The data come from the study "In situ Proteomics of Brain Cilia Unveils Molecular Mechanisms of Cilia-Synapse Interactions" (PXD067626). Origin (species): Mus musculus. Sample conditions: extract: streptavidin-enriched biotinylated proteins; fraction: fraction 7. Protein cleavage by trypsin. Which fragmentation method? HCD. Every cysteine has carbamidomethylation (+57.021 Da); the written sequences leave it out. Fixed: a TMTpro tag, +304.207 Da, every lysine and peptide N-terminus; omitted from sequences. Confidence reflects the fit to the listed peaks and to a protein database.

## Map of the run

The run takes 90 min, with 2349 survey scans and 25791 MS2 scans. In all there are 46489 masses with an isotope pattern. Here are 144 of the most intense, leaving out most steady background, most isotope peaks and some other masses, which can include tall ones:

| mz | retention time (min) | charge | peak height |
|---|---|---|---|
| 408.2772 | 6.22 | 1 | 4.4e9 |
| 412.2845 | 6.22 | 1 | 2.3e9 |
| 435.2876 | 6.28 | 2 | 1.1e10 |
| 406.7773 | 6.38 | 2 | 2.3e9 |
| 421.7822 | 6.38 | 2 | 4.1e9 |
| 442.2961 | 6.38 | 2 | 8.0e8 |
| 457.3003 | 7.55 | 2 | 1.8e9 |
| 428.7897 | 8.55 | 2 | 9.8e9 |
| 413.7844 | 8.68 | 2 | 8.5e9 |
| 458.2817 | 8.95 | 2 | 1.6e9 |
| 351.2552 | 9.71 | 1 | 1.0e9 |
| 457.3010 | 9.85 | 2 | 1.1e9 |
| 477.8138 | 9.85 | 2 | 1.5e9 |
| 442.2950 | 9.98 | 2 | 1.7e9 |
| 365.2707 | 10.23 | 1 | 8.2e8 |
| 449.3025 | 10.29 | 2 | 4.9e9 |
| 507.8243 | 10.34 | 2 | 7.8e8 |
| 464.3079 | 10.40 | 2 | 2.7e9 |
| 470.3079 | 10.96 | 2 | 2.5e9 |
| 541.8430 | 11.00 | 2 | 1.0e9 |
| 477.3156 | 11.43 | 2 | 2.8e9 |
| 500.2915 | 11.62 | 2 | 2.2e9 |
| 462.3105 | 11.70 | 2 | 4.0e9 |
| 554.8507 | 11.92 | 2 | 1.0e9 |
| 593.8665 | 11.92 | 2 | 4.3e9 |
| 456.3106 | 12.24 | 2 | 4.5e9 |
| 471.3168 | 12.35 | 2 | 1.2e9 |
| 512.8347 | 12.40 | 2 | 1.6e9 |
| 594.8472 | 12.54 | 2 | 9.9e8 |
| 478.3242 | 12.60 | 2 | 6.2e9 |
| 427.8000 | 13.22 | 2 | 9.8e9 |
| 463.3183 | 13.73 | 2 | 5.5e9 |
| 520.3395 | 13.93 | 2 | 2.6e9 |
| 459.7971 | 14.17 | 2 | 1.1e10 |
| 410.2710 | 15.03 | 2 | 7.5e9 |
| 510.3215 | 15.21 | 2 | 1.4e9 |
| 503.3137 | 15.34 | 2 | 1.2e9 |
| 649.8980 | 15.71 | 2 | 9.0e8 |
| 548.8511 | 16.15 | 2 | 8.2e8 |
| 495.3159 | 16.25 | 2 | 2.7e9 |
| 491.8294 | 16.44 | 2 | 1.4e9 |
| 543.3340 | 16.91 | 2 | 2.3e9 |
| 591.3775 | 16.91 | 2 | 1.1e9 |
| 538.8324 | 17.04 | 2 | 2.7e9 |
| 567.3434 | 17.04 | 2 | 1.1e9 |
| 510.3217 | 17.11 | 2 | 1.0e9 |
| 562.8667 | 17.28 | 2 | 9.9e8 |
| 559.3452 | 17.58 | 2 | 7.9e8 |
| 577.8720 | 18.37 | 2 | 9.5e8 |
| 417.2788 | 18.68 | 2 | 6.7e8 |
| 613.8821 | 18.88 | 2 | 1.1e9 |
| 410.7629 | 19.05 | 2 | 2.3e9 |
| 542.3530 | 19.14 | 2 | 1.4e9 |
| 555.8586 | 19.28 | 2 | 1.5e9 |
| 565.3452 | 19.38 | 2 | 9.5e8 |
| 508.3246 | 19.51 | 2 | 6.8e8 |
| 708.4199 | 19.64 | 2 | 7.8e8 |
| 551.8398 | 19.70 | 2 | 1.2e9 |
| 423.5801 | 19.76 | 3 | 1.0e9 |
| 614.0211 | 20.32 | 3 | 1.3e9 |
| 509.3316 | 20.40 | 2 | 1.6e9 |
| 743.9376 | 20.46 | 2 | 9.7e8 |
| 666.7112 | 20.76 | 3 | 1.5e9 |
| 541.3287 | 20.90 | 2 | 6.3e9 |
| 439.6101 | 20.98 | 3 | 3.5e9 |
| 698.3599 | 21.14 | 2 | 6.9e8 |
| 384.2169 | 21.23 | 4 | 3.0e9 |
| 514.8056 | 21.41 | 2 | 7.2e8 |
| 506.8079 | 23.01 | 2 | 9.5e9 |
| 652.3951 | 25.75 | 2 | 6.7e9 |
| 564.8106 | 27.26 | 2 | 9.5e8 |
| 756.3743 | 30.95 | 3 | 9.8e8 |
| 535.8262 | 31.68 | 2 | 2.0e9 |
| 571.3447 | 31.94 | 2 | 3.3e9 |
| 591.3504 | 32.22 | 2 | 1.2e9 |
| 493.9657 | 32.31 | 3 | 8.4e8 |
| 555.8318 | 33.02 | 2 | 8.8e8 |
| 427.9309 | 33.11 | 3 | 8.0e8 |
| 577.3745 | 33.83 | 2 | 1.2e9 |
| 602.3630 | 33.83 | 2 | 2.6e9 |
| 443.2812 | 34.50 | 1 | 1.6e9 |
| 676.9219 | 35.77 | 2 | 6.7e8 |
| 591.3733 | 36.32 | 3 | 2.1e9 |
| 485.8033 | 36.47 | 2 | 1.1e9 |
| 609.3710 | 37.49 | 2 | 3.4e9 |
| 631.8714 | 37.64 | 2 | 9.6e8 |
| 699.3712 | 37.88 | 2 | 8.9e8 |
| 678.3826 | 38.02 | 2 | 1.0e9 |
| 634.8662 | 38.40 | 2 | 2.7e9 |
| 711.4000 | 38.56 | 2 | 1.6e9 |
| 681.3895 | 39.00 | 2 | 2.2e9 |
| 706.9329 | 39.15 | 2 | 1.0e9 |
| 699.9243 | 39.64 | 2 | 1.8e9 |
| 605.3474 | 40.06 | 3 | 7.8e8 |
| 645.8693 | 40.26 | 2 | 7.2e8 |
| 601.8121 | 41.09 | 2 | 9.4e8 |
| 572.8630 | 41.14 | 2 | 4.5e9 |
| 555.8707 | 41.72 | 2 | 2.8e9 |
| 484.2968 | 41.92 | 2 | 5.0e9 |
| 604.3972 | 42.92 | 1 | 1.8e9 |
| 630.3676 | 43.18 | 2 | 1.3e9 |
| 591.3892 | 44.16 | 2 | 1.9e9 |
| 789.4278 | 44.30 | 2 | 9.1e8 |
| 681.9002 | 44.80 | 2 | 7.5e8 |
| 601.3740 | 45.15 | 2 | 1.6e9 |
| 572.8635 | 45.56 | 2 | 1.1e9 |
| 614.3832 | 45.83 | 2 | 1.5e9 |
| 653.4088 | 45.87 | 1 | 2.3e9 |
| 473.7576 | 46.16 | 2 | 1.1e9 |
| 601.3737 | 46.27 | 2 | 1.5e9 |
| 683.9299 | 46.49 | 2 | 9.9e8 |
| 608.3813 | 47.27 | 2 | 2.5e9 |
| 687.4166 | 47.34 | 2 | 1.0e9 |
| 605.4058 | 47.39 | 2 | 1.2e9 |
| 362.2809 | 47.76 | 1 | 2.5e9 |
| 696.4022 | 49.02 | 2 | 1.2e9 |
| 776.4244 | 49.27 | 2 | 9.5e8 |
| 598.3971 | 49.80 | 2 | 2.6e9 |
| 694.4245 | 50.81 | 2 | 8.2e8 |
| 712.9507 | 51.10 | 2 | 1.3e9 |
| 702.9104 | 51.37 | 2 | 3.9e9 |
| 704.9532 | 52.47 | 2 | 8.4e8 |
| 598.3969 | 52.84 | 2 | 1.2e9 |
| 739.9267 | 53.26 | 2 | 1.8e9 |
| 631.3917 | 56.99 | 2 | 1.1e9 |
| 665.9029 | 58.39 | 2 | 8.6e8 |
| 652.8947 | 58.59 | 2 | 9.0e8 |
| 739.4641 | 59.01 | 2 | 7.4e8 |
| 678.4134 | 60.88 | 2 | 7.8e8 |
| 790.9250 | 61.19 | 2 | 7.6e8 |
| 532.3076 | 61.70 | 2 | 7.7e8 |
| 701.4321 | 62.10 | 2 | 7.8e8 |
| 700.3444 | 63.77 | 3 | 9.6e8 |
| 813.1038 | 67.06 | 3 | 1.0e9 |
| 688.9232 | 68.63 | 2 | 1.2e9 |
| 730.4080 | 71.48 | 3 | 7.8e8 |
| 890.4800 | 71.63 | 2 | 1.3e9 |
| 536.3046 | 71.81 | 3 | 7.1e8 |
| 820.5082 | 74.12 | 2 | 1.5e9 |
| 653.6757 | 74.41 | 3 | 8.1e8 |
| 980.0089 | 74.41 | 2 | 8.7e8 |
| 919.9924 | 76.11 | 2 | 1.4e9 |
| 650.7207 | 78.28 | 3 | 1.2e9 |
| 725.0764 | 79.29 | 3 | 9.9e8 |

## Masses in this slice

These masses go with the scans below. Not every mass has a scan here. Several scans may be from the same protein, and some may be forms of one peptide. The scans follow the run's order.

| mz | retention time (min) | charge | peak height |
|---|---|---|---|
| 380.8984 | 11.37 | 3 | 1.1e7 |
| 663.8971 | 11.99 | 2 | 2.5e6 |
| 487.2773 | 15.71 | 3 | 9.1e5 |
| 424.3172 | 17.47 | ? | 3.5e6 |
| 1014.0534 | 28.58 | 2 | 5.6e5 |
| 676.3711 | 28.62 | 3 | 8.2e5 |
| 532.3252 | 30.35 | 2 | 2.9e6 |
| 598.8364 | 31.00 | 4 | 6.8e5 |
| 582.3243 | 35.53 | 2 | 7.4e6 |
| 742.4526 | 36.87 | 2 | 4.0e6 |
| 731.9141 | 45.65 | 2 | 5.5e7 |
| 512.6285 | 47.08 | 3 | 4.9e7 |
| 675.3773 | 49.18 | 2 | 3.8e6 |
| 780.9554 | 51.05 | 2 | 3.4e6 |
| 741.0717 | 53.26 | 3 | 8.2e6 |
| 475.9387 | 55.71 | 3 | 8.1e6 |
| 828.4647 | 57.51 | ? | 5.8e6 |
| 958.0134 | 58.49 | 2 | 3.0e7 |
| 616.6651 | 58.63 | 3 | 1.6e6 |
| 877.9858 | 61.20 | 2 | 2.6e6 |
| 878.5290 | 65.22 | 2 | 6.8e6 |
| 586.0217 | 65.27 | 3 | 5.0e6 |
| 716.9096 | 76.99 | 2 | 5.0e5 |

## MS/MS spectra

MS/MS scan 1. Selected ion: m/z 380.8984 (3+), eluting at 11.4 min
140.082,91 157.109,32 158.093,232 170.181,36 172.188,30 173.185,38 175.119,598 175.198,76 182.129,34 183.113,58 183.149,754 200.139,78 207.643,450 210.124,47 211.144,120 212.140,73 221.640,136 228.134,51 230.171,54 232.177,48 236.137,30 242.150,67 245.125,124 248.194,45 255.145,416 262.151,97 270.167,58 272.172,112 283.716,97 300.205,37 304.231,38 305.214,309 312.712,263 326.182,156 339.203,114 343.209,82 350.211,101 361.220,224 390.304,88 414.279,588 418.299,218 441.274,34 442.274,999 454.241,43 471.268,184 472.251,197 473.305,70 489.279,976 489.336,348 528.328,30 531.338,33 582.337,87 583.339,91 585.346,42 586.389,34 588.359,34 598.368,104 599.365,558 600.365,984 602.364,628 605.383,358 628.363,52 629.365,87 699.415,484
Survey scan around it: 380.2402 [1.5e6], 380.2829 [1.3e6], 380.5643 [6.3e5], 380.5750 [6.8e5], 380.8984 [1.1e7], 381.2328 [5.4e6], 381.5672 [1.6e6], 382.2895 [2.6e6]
Explained peaks:
442.274 b1
489.279 y4
183.149 internal PI-CO
602.364 y5
175.119 y1
414.279 a1
699.415 y6
305.214 whole tag
158.093 y1-NH3
361.220 y3
472.251 y4-NH3
471.268 y4-H2O
221.640 b1++
245.125 y2-NH3
211.144 internal PI
339.203 internal PIQ
350.211 y6++
262.151 y2
343.209 y3-H2O
200.139 internal QV-CO
242.150 internal IQ
270.167 b2++
228.134 internal QV
157.109 y1-H2O
236.137 y4-H2O++
Candidate sequences:
1. HPIQVSR (confident)

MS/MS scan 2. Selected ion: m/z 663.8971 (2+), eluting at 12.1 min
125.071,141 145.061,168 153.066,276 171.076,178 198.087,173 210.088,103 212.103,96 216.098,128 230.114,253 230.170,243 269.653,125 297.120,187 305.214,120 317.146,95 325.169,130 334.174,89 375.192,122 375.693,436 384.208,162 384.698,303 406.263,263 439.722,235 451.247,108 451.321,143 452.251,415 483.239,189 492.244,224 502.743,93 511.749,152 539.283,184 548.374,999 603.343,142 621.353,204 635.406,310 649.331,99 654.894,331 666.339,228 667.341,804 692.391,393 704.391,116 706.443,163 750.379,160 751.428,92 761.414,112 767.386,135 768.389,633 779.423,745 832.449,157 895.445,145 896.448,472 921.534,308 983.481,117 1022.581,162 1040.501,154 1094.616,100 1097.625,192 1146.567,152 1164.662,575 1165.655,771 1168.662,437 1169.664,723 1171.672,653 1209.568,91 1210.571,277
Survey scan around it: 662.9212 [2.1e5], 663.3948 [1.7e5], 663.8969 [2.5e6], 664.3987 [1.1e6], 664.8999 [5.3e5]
Explained peaks:
548.374 y2
779.423 b6
692.391 b5
654.894 parent-H2O++
635.406 y3
921.534 y7
406.263 b1
230.114 internal GTA
621.353 b4
198.087 internal GGT-H2O
706.443 y4
451.321 y1
603.343 b4-H2O
216.098 internal GGT
305.214 whole tag
761.414 b6-H2O
212.103 internal GTA-H2O
317.146 internal GTAS
751.428 a6
Candidate sequences:
1. TGGTASPK (confident)

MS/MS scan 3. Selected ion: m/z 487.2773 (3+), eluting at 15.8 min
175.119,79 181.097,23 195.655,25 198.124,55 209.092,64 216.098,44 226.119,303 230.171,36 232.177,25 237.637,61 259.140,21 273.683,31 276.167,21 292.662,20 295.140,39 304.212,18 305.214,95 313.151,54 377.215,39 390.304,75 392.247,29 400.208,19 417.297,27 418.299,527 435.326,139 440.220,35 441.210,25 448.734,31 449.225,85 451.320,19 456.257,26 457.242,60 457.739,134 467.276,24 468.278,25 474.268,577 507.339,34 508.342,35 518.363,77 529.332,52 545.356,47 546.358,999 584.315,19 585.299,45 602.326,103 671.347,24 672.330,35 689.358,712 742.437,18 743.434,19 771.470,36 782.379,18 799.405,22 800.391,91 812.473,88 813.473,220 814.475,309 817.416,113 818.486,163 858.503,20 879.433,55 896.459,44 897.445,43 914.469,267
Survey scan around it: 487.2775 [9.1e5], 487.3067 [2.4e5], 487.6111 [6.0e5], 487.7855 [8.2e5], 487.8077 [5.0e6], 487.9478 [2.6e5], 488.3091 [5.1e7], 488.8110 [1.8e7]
Explained peaks:
546.358 b2
689.358 y6
474.268 y4
418.299 b1
226.119 internal QP
914.469 y8
457.739 y8++
817.416 y7
602.326 y5
305.214 whole tag
800.391 y7-NH3
449.225 y8-NH3++
175.119 y1
518.363 a2
390.304 a1
237.637 y4++
457.242 y4-NH3
198.124 internal QP-CO
313.151 internal PQS
529.332 b2-NH3
585.299 y5-NH3
216.098 internal QS
896.459 y8-H2O
897.445 y8-NH3
295.140 internal PQS-H2O
377.215 y3
771.470 b4
672.330 y6-NH3
448.734 y8-H2O++
456.257 y4-H2O
441.210 internal QPQS
671.347 y6-H2O
799.405 y7-H2O
276.167 y2
259.140 y2-NH3
292.662 y5-H2O++
858.503 b5
584.315 y5-H2O
400.208 y7-H2O++
Candidate sequences:
1. LQPQSQPTTR (confident)

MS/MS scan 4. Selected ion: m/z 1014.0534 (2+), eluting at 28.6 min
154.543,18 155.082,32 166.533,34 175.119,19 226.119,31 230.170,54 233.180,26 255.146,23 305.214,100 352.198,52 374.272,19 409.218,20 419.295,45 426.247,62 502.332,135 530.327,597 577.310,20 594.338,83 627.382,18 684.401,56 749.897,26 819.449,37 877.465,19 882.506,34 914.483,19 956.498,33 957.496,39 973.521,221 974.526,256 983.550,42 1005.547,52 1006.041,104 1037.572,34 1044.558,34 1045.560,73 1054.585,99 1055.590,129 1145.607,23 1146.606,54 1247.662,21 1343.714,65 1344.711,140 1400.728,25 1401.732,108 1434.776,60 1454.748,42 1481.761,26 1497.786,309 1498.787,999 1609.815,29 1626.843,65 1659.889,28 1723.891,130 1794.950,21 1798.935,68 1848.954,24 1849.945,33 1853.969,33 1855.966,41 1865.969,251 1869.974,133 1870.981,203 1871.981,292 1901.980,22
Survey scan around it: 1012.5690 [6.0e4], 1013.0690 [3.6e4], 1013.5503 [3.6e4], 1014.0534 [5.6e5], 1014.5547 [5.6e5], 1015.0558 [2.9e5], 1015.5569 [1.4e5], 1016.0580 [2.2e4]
Explained peaks:
530.327 b2
1497.786 y16
974.526 y10 13C
973.521 y10
502.332 a2
1055.590 b8 13C
1006.041 parent-NH3++ 13C
305.214 whole tag
1054.585 b8
594.338 y6
1343.714 y14
426.247 y4
684.401 b4
1005.547 parent-NH3++
352.198 y3-NH3
983.550 b7
957.496 y10-NH3 13C
819.449 y8
1037.572 b8-NH3
1044.558 y11
882.506 b6
956.498 y10-NH3
226.119 internal APG
1400.728 y15
255.146 y2-NH3
1145.607 y12
577.310 y6-NH3
409.218 y4-NH3
175.119 y1
374.272 a1
627.382 b3
Candidate sequences:
1. PQPGPTTAPGPQPAGPPR (confident)

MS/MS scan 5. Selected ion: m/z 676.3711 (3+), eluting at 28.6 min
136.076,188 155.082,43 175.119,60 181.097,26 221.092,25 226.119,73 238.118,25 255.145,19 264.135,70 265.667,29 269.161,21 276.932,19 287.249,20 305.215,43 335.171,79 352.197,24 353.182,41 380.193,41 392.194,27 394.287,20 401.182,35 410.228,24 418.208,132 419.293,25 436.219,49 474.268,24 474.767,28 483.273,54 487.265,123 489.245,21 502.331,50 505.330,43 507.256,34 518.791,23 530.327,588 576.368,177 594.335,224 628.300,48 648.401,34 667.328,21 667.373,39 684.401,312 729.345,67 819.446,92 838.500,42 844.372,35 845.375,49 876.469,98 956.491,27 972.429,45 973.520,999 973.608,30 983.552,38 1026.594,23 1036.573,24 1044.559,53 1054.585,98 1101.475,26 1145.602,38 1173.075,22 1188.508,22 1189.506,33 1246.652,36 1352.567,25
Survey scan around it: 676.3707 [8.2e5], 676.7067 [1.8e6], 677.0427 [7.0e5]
The same neutral mass as scan 4, at another charge and at about the same time. Recurring here: scan 4's b7, b8, y1, y6, y8, y10, y11 and y12.
Explained peaks:
973.520 y10
530.327 b2
684.401 b4
594.335 y6
487.265 y10++
1054.585 b8
876.469 y9
819.446 y8
226.119 internal QP
175.119 y1
1044.559 y11
502.331 a2
155.082 internal PG
305.215 whole tag
353.182 internal PGPT
380.193 internal QPGP
667.373 b4-NH3
983.552 b7
1145.602 y12
1246.652 y13
956.491 y10-NH3
1036.573 b8-H2O
352.197 y3-NH3
410.228 y8++
1026.594 a8
255.145 y2-NH3
Candidate sequences:
1. PQPGPTTAPGPQPAGPPR (confident)

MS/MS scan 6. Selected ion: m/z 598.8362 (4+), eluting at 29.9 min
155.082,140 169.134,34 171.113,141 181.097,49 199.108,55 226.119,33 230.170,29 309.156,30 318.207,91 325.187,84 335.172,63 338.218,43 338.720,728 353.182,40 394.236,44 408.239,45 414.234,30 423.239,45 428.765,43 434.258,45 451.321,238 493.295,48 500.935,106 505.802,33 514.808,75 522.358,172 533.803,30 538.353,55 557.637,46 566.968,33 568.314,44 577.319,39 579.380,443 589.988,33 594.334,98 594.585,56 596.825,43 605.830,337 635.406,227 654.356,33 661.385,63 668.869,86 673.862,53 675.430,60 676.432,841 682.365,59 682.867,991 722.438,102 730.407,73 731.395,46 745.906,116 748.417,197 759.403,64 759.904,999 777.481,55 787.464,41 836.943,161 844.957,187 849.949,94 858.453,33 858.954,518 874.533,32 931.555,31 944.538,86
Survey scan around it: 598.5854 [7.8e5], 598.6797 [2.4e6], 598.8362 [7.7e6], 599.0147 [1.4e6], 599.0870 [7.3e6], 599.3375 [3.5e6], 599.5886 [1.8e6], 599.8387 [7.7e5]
Explained peaks:
759.904 b14++
682.867 b12++
676.432 y4
338.720 y4++
858.954 b16++
579.380 y3
605.830 b10++
451.321 y1
522.358 y2
171.113 internal PT-CO
155.082 internal GP
594.334 parent-H2O++++
849.949 b16-H2O++
514.808 y8++
594.585 parent-NH3++++
199.108 internal PT
777.481 y5
673.862 b12-H2O++
181.097 internal PT-H2O
731.395 b13++
408.239 b5++
434.258 b1
568.314 b9-H2O++
596.825 b10-H2O++
428.765 y6-H2O++
353.182 internal PGPT
577.319 b9++
654.356 b11++
505.802 y8-H2O++
226.119 internal AGP
874.533 y6
931.555 y7
309.156 internal GPGP
533.803 b8++
Candidate sequences:
1. EAGPRPPGSGPGPGPTPGAK (confident)

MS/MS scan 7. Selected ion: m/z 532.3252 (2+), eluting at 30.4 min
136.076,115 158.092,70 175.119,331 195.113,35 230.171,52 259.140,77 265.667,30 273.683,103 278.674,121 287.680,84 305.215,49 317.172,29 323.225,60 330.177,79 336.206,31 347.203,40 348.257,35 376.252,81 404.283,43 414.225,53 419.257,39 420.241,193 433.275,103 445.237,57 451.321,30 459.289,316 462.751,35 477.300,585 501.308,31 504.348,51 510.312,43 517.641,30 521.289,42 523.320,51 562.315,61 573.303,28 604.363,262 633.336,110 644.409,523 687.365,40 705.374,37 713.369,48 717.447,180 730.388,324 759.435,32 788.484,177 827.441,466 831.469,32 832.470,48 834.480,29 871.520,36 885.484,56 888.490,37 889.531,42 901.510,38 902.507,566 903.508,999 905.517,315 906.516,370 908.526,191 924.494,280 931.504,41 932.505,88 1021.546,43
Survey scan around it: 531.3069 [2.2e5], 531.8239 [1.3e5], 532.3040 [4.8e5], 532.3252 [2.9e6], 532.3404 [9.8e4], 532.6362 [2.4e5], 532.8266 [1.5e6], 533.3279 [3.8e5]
Explained peaks:
644.409 y6
175.119 y1
604.363 b3
420.241 b1
717.447 b4
788.484 b5
330.177 y3-NH3
259.140 y2-NH3
158.092 y1-NH3
523.320 parent-H2O++
305.215 whole tag
889.531 b6
347.203 y3
871.520 b6-H2O
Candidate sequences:
1. DIAIATR (probable)

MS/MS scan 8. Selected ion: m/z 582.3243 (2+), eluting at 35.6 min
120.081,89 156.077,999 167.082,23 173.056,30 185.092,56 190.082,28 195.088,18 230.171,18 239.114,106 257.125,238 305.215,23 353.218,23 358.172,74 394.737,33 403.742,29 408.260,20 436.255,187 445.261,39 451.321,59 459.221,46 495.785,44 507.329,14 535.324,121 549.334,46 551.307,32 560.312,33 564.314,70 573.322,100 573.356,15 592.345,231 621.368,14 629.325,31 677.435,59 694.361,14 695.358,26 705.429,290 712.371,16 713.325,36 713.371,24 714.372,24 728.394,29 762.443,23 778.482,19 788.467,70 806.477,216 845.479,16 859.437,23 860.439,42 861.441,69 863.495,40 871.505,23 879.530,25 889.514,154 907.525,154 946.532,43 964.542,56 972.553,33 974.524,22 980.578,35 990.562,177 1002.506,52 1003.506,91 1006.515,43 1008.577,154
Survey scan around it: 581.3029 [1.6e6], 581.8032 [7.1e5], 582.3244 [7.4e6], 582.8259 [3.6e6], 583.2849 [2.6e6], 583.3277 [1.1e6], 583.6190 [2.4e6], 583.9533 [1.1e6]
Explained peaks:
156.077 y1
705.429 b4
257.125 y2
592.345 b3
806.477 b5
436.255 b1
990.562 b7-H2O
1008.577 b7
907.525 b6
889.514 b6-H2O
535.324 b2
239.114 y2-H2O
573.322 parent-H2O++
358.172 y3
788.467 b5-H2O
677.435 a4
459.221 y4
980.578 a7
629.325 y6
728.394 y7
879.530 a6
305.215 whole tag
408.260 a1
778.482 a5
507.329 a2
Candidate sequences:
1. MVGLTTTH (confident)

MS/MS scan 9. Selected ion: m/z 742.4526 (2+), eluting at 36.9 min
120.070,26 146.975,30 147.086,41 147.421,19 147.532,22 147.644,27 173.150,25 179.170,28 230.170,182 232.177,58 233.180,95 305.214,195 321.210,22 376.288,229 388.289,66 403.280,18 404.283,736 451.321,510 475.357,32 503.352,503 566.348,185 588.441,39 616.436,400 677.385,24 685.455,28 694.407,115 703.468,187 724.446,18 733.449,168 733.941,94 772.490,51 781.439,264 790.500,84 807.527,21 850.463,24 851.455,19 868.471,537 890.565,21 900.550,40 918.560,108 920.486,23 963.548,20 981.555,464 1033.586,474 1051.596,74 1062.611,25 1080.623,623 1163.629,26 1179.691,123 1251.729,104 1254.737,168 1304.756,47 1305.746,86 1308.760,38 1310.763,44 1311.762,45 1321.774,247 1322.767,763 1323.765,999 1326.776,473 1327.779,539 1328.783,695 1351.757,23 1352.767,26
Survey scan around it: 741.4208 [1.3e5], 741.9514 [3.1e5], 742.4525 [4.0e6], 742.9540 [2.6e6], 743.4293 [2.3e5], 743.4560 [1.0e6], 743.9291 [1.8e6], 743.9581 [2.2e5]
Explained peaks:
404.283 b1
1080.623 y7
868.471 y5
451.321 y1
503.352 b2
1033.586 b7
981.555 y6
616.436 b3
781.439 y4
376.288 a1
305.214 whole tag
703.468 b4
566.348 y2
733.449 parent-H2O++
694.407 y3
918.560 b6
733.941 parent-NH3++
790.500 b5
772.490 b5-H2O
900.550 b6-H2O
588.441 a3
475.357 a2
685.455 b4-H2O
1062.611 y7-H2O
677.385 y3-NH3
850.463 y5-H2O
890.565 a6
963.548 y6-H2O
Candidate sequences:
1. VVLSSQDK (confident)

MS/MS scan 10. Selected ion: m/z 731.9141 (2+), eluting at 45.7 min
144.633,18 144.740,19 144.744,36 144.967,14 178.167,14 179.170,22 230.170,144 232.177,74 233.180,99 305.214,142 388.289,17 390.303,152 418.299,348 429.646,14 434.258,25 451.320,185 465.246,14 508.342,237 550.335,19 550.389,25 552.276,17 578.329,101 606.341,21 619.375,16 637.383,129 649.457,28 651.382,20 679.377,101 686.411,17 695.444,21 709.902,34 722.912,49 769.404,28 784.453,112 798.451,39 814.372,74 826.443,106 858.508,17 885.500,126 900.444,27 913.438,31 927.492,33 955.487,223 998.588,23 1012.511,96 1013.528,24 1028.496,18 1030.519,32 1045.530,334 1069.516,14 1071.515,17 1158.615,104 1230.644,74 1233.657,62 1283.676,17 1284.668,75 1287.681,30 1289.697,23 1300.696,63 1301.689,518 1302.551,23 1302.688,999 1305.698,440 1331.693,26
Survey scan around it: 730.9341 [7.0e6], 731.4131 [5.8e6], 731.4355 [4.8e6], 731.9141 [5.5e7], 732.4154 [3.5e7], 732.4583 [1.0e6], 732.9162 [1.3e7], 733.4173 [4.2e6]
Explained peaks:
418.299 b1
1045.530 y6
508.342 y2
955.487 b5
451.320 y1
390.303 a1
305.214 whole tag
637.383 y3
885.500 y5
784.453 y4
826.443 b4
578.329 b2
679.377 b3
1012.511 b6
722.912 parent-H2O++
798.451 a4
927.492 a5
651.382 a3
550.335 a2
1028.496 y6-NH3
619.375 y3-H2O
Candidate sequences:
1. ICTFEGK (confident)

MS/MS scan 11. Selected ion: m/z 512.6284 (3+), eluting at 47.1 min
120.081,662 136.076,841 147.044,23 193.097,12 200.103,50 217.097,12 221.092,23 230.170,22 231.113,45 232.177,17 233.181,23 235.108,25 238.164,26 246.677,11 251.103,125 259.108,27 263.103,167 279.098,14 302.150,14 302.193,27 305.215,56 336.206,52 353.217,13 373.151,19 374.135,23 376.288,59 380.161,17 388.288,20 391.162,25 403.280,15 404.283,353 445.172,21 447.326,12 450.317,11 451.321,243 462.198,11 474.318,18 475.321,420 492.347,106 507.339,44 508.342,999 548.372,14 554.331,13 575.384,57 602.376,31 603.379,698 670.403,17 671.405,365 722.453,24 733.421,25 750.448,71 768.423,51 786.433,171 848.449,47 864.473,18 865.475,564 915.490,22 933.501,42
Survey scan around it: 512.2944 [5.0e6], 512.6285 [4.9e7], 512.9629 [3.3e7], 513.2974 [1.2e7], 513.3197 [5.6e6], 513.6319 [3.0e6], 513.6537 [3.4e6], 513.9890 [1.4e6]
Explained peaks:
508.342 y2
136.076 Imm-Y
603.379 b3
120.081 Imm-F
865.475 b5
475.321 b2
671.405 y3
404.283 b1
451.321 y1
786.433 y4
263.103 internal FD
251.103 internal DY-CO
750.448 b4
376.288 a1
575.384 a3
305.215 whole tag
336.206 y3++
768.423 y4-H2O
200.103 internal AQ
848.449 b5-NH3
933.501 y5
733.421 b4-NH3
235.108 internal FD-CO
391.162 internal QFD
722.453 a4
221.092 internal YG
915.490 y5-H2O
279.098 internal DY
193.097 internal YG-CO
447.326 a2
462.198 internal AQFD
Candidate sequences:
1. VAQFDYGK (confident)

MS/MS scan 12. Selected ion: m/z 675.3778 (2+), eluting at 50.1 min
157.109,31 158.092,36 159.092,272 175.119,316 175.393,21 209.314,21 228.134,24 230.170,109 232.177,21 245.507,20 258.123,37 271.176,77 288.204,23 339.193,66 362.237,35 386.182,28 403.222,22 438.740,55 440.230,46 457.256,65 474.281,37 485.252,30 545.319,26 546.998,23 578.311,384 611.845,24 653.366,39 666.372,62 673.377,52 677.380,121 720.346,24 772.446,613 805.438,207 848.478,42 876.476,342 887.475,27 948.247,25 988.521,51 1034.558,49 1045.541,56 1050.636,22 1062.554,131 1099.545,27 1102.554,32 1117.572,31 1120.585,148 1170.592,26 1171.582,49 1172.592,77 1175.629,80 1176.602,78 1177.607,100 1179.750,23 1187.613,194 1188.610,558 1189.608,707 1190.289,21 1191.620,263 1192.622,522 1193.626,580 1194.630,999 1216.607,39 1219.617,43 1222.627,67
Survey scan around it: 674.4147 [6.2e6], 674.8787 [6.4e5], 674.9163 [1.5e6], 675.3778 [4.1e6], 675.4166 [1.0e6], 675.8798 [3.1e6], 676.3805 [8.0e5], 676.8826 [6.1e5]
Explained peaks:
772.446 y6
578.311 b3
876.476 b6
175.119 y1
159.092 Imm-W
805.438 b5
1062.554 b7
677.380 b4
1175.629 b8
271.176 y2-NH3
457.256 y3-NH3
666.372 parent-H2O++
673.377 y5
988.521 y8
1034.558 a7
848.478 a6
474.281 y3
158.092 y1-NH3
362.237 b1
157.109 y1-H2O
485.252 internal VQAW
386.182 internal QAW
887.475 y7
545.319 y4
288.204 y2
Candidate sequences:
1. GTDVQAWIR (confident)

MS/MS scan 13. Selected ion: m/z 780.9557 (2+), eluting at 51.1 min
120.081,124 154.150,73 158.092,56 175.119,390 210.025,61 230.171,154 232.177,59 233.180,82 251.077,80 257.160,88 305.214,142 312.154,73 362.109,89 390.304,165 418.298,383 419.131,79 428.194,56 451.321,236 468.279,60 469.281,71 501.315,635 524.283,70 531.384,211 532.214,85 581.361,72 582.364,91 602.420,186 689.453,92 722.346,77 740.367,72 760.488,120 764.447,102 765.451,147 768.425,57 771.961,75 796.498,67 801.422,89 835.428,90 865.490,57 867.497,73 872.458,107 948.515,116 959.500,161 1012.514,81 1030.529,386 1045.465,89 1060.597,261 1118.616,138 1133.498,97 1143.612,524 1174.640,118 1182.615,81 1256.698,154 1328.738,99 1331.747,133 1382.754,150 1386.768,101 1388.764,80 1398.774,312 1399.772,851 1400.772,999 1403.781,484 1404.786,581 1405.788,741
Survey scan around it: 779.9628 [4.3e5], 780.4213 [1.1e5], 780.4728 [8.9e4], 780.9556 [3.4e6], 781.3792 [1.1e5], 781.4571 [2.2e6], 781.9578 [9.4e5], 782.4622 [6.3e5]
Explained peaks:
501.315 y4
1143.612 y11
175.119 y1
1030.529 y10
418.298 b1
1060.597 b8
531.384 b2
602.420 b3
390.304 a1
305.214 whole tag
760.488 b5
1174.640 b9
872.458 y8
689.453 b4
801.422 y7
257.160 y2-NH3
1012.514 y10-H2O
158.092 y1-NH3
Candidate sequences:
1. LLASAGQDNIVR (confident)

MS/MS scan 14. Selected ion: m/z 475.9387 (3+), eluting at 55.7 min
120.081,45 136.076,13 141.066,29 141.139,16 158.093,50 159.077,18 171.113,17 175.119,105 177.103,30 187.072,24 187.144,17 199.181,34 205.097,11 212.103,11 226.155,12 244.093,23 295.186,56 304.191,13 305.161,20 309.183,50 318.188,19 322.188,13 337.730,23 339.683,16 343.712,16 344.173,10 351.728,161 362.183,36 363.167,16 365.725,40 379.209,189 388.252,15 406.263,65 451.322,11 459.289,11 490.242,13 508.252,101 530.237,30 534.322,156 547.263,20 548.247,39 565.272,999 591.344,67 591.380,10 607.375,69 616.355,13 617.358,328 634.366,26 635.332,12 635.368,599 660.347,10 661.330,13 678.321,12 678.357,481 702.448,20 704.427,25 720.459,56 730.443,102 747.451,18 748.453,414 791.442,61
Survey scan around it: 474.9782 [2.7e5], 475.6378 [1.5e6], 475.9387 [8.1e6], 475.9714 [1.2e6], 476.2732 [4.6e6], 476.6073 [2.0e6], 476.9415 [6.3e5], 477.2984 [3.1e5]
Explained peaks:
565.272 y5
635.368 b4
678.357 y6
748.453 b5
617.358 b4-H2O
379.209 y3
534.322 b3
175.119 y1
730.443 b5-H2O
508.252 y4
607.375 a4
406.263 b1
791.442 y7
720.459 a5
158.093 y1-NH3
120.081 Imm-F
548.247 y5-NH3
362.183 y3-NH3
177.103 internal GF-CO
141.066 internal GT-H2O
187.072 internal GE
244.093 internal GEG
305.161 y2-NH3
547.263 y5-H2O
159.077 internal GT
171.113 internal LG
339.683 y6++
322.188 y2
490.242 y4-H2O
661.330 y6-NH3
205.097 internal GF
459.289 b2-H2O
660.347 y6-H2O
Candidate sequences:
1. TAGTLLGEGFR (confident)

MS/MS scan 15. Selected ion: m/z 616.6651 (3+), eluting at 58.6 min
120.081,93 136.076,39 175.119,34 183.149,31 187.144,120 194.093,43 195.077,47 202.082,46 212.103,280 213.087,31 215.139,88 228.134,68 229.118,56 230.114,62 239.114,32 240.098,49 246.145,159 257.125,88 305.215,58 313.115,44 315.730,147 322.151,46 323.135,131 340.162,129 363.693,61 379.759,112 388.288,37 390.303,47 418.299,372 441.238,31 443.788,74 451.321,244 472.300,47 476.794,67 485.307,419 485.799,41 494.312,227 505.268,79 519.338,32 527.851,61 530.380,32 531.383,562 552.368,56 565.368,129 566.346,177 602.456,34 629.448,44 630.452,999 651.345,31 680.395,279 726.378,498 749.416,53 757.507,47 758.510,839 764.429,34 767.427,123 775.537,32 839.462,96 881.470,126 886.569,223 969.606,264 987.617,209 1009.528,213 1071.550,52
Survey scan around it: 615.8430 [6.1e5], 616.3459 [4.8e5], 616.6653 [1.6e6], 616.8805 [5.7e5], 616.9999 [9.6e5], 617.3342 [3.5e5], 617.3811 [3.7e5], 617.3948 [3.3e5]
Explained peaks:
726.378 y3
418.299 b1
680.395 b3
451.321 y1
1009.528 b6
566.346 y2
565.368 b2
881.470 b5
767.427 b4
839.462 y4
120.081 Imm-F
363.693 y3++
305.215 whole tag
749.416 b4-H2O
390.303 a1
Candidate sequences:
1. LFDSNQICDK (confident)

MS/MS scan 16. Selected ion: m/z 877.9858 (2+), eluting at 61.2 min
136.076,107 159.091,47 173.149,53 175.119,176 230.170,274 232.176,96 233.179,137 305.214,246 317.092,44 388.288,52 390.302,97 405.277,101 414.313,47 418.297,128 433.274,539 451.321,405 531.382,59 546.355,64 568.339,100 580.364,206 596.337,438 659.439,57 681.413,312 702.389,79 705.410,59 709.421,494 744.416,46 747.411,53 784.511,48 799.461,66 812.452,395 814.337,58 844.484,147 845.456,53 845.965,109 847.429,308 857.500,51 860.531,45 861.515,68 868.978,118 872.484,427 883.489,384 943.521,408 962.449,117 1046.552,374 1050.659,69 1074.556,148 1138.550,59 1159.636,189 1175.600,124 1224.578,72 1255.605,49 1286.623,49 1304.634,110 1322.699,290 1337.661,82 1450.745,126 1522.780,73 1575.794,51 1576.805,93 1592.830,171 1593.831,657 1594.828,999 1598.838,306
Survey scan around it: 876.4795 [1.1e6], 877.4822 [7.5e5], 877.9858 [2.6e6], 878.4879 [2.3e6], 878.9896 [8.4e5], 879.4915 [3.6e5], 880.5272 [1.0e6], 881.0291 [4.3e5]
Explained peaks:
433.274 b1
709.421 b3
596.337 b2
872.484 b4
943.521 b5
451.321 y1
812.452 y4
883.489 y5
1046.552 y6
681.413 y3
1322.699 y8
305.214 whole tag
580.364 y2
1159.636 y7
1074.556 b6
844.484 a4
1175.600 b7
868.978 parent-H2O++
136.076 Imm-Y
405.277 a1
568.339 a2
Candidate sequences:
1. QYLYAMTEK (confident)

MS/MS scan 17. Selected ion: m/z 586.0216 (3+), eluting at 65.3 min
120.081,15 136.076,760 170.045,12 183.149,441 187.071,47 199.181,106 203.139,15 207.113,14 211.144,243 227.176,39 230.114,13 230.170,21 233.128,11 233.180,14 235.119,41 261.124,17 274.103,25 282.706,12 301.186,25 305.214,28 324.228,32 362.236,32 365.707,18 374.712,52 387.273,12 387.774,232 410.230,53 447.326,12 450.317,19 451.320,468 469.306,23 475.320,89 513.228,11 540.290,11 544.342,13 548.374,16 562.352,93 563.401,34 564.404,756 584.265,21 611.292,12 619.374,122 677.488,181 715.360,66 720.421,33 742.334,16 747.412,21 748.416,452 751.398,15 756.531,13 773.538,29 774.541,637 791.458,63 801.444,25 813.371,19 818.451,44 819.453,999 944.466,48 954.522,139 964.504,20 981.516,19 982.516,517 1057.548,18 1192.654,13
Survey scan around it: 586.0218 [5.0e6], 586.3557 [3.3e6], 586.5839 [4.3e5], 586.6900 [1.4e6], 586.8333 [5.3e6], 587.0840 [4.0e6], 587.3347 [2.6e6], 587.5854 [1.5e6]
Explained peaks:
819.453 b6
136.076 Imm-Y
564.404 y2
774.541 y4
982.516 b7
451.320 y1
748.416 b5
183.149 internal PI-CO
211.144 internal PI
387.774 y4++
677.488 y3
954.522 a7
619.374 b4
199.181 internal II-CO
562.352 b3
475.320 b2
791.458 a6
187.071 internal GE
227.176 internal II
720.421 a5
324.228 internal PII
362.236 b1
305.214 whole tag
801.444 b6-H2O
274.103 internal SGE
469.306 y5++
964.504 b7-H2O
261.124 internal YP
544.342 b3-H2O
1192.654 b9
756.531 y4-H2O
282.706 y2++
447.326 a2
233.128 internal YP-CO
Candidate sequences:
1. GLSGEAYPIIK (confident)

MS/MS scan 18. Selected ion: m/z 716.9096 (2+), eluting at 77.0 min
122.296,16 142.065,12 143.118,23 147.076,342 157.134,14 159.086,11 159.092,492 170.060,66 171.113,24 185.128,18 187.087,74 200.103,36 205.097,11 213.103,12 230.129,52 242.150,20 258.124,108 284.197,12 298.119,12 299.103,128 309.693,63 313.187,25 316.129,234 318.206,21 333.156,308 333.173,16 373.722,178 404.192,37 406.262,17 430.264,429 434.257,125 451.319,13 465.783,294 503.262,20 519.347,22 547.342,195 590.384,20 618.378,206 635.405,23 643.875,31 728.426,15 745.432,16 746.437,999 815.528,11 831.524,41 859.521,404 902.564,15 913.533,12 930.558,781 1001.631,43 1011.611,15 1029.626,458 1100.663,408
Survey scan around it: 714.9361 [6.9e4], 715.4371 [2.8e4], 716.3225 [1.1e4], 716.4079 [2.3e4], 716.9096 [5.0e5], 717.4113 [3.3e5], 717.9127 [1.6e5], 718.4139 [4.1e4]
Explained peaks:
746.437 b4
930.558 b6
159.092 Imm-W
1029.626 b7
1100.663 b8
859.521 b5
147.076 y1
333.156 y2
316.129 y2-NH3
618.378 b3
547.342 b2
434.257 b1
258.124 internal AW
230.129 internal AW-CO
1001.631 a7
831.524 a5
404.192 y3
200.103 internal AQ
313.187 internal IAQ
171.113 internal AV
143.118 internal AV-CO
519.347 a2
590.384 a3
503.262 y4
242.150 internal QL
185.128 internal IA
406.262 a1
902.564 a6
728.426 b4-H2O
1011.611 b7-H2O
157.134 internal IA-CO
284.197 internal LAV
913.533 b6-NH3
Candidate sequences:
1. EIAQLAVAWQ (confident)

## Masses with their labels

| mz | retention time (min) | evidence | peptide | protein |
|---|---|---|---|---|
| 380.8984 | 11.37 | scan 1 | HPIQVSR | Atad3a |
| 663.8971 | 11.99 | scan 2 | TGGTASPK | Bsn |
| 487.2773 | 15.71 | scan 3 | LQPQSQPTTR | Bsn |
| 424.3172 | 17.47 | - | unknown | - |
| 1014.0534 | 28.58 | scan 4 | PQPGPTTAPGPQPAGPPR | Bsn |
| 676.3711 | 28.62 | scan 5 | PQPGPTTAPGPQPAGPPR | Bsn |
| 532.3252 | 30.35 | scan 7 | DIAIATR | Atad3a |
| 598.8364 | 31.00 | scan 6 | EAGPRPPGSGPGPGPTPGAK | Bsn |
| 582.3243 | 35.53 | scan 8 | MVGLTTTH | Epm2aip1 |
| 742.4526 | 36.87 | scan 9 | VVLSSQDK | Nomo1 |
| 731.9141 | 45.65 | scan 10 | ICTFEGK | Epm2aip1 |
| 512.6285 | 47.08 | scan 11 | VAQFDYGK | Atad3a |
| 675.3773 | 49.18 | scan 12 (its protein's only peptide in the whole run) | GTDVQAWIR | LYZ of Gallus gallus, a contaminant (rests on one peptide) |
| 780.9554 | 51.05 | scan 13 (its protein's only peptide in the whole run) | LLASAGQDNIVR | Wdr44 (rests on one peptide) |
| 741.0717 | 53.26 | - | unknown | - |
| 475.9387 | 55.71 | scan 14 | TAGTLLGEGFR | Atad3a |
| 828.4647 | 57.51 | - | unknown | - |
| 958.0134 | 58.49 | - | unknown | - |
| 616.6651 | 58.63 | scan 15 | LFDSNQICDK | Epm2aip1 |
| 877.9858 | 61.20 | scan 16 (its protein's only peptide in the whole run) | QYLYAMTEK | Plxna1 (rests on one peptide) |
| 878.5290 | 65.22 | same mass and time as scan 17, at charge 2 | GLSGEAYPIIK | Epm2aip1 |
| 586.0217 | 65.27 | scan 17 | GLSGEAYPIIK | Epm2aip1 |
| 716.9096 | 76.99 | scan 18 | EIAQLAVAWQ | Atad3a |

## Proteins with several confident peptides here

- Scans 1, 7, 11, 14 and 18: 5 peptides of ATPase family AAA domain-containing protein 3A (Atad3a, Q925I1). These scans cover residues 227-237, 298-304, 329-335, 505-512 and 528-537 of its 591 residues.
- Scans 2, 3, 4, 5 and 6: 4 peptides of Protein bassoon (Bsn, O88737). These scans cover residues 392-411, 430-437, 3814-3823 and 3836-3853 of its 3942 residues.
- Scans 8, 10, 15 and 17: 4 peptides of EPM2A-interacting protein 1 (Epm2aip1, Q8VEH5). These scans cover residues 242-249, 413-419, 532-542 and 551-560 of its 606 residues.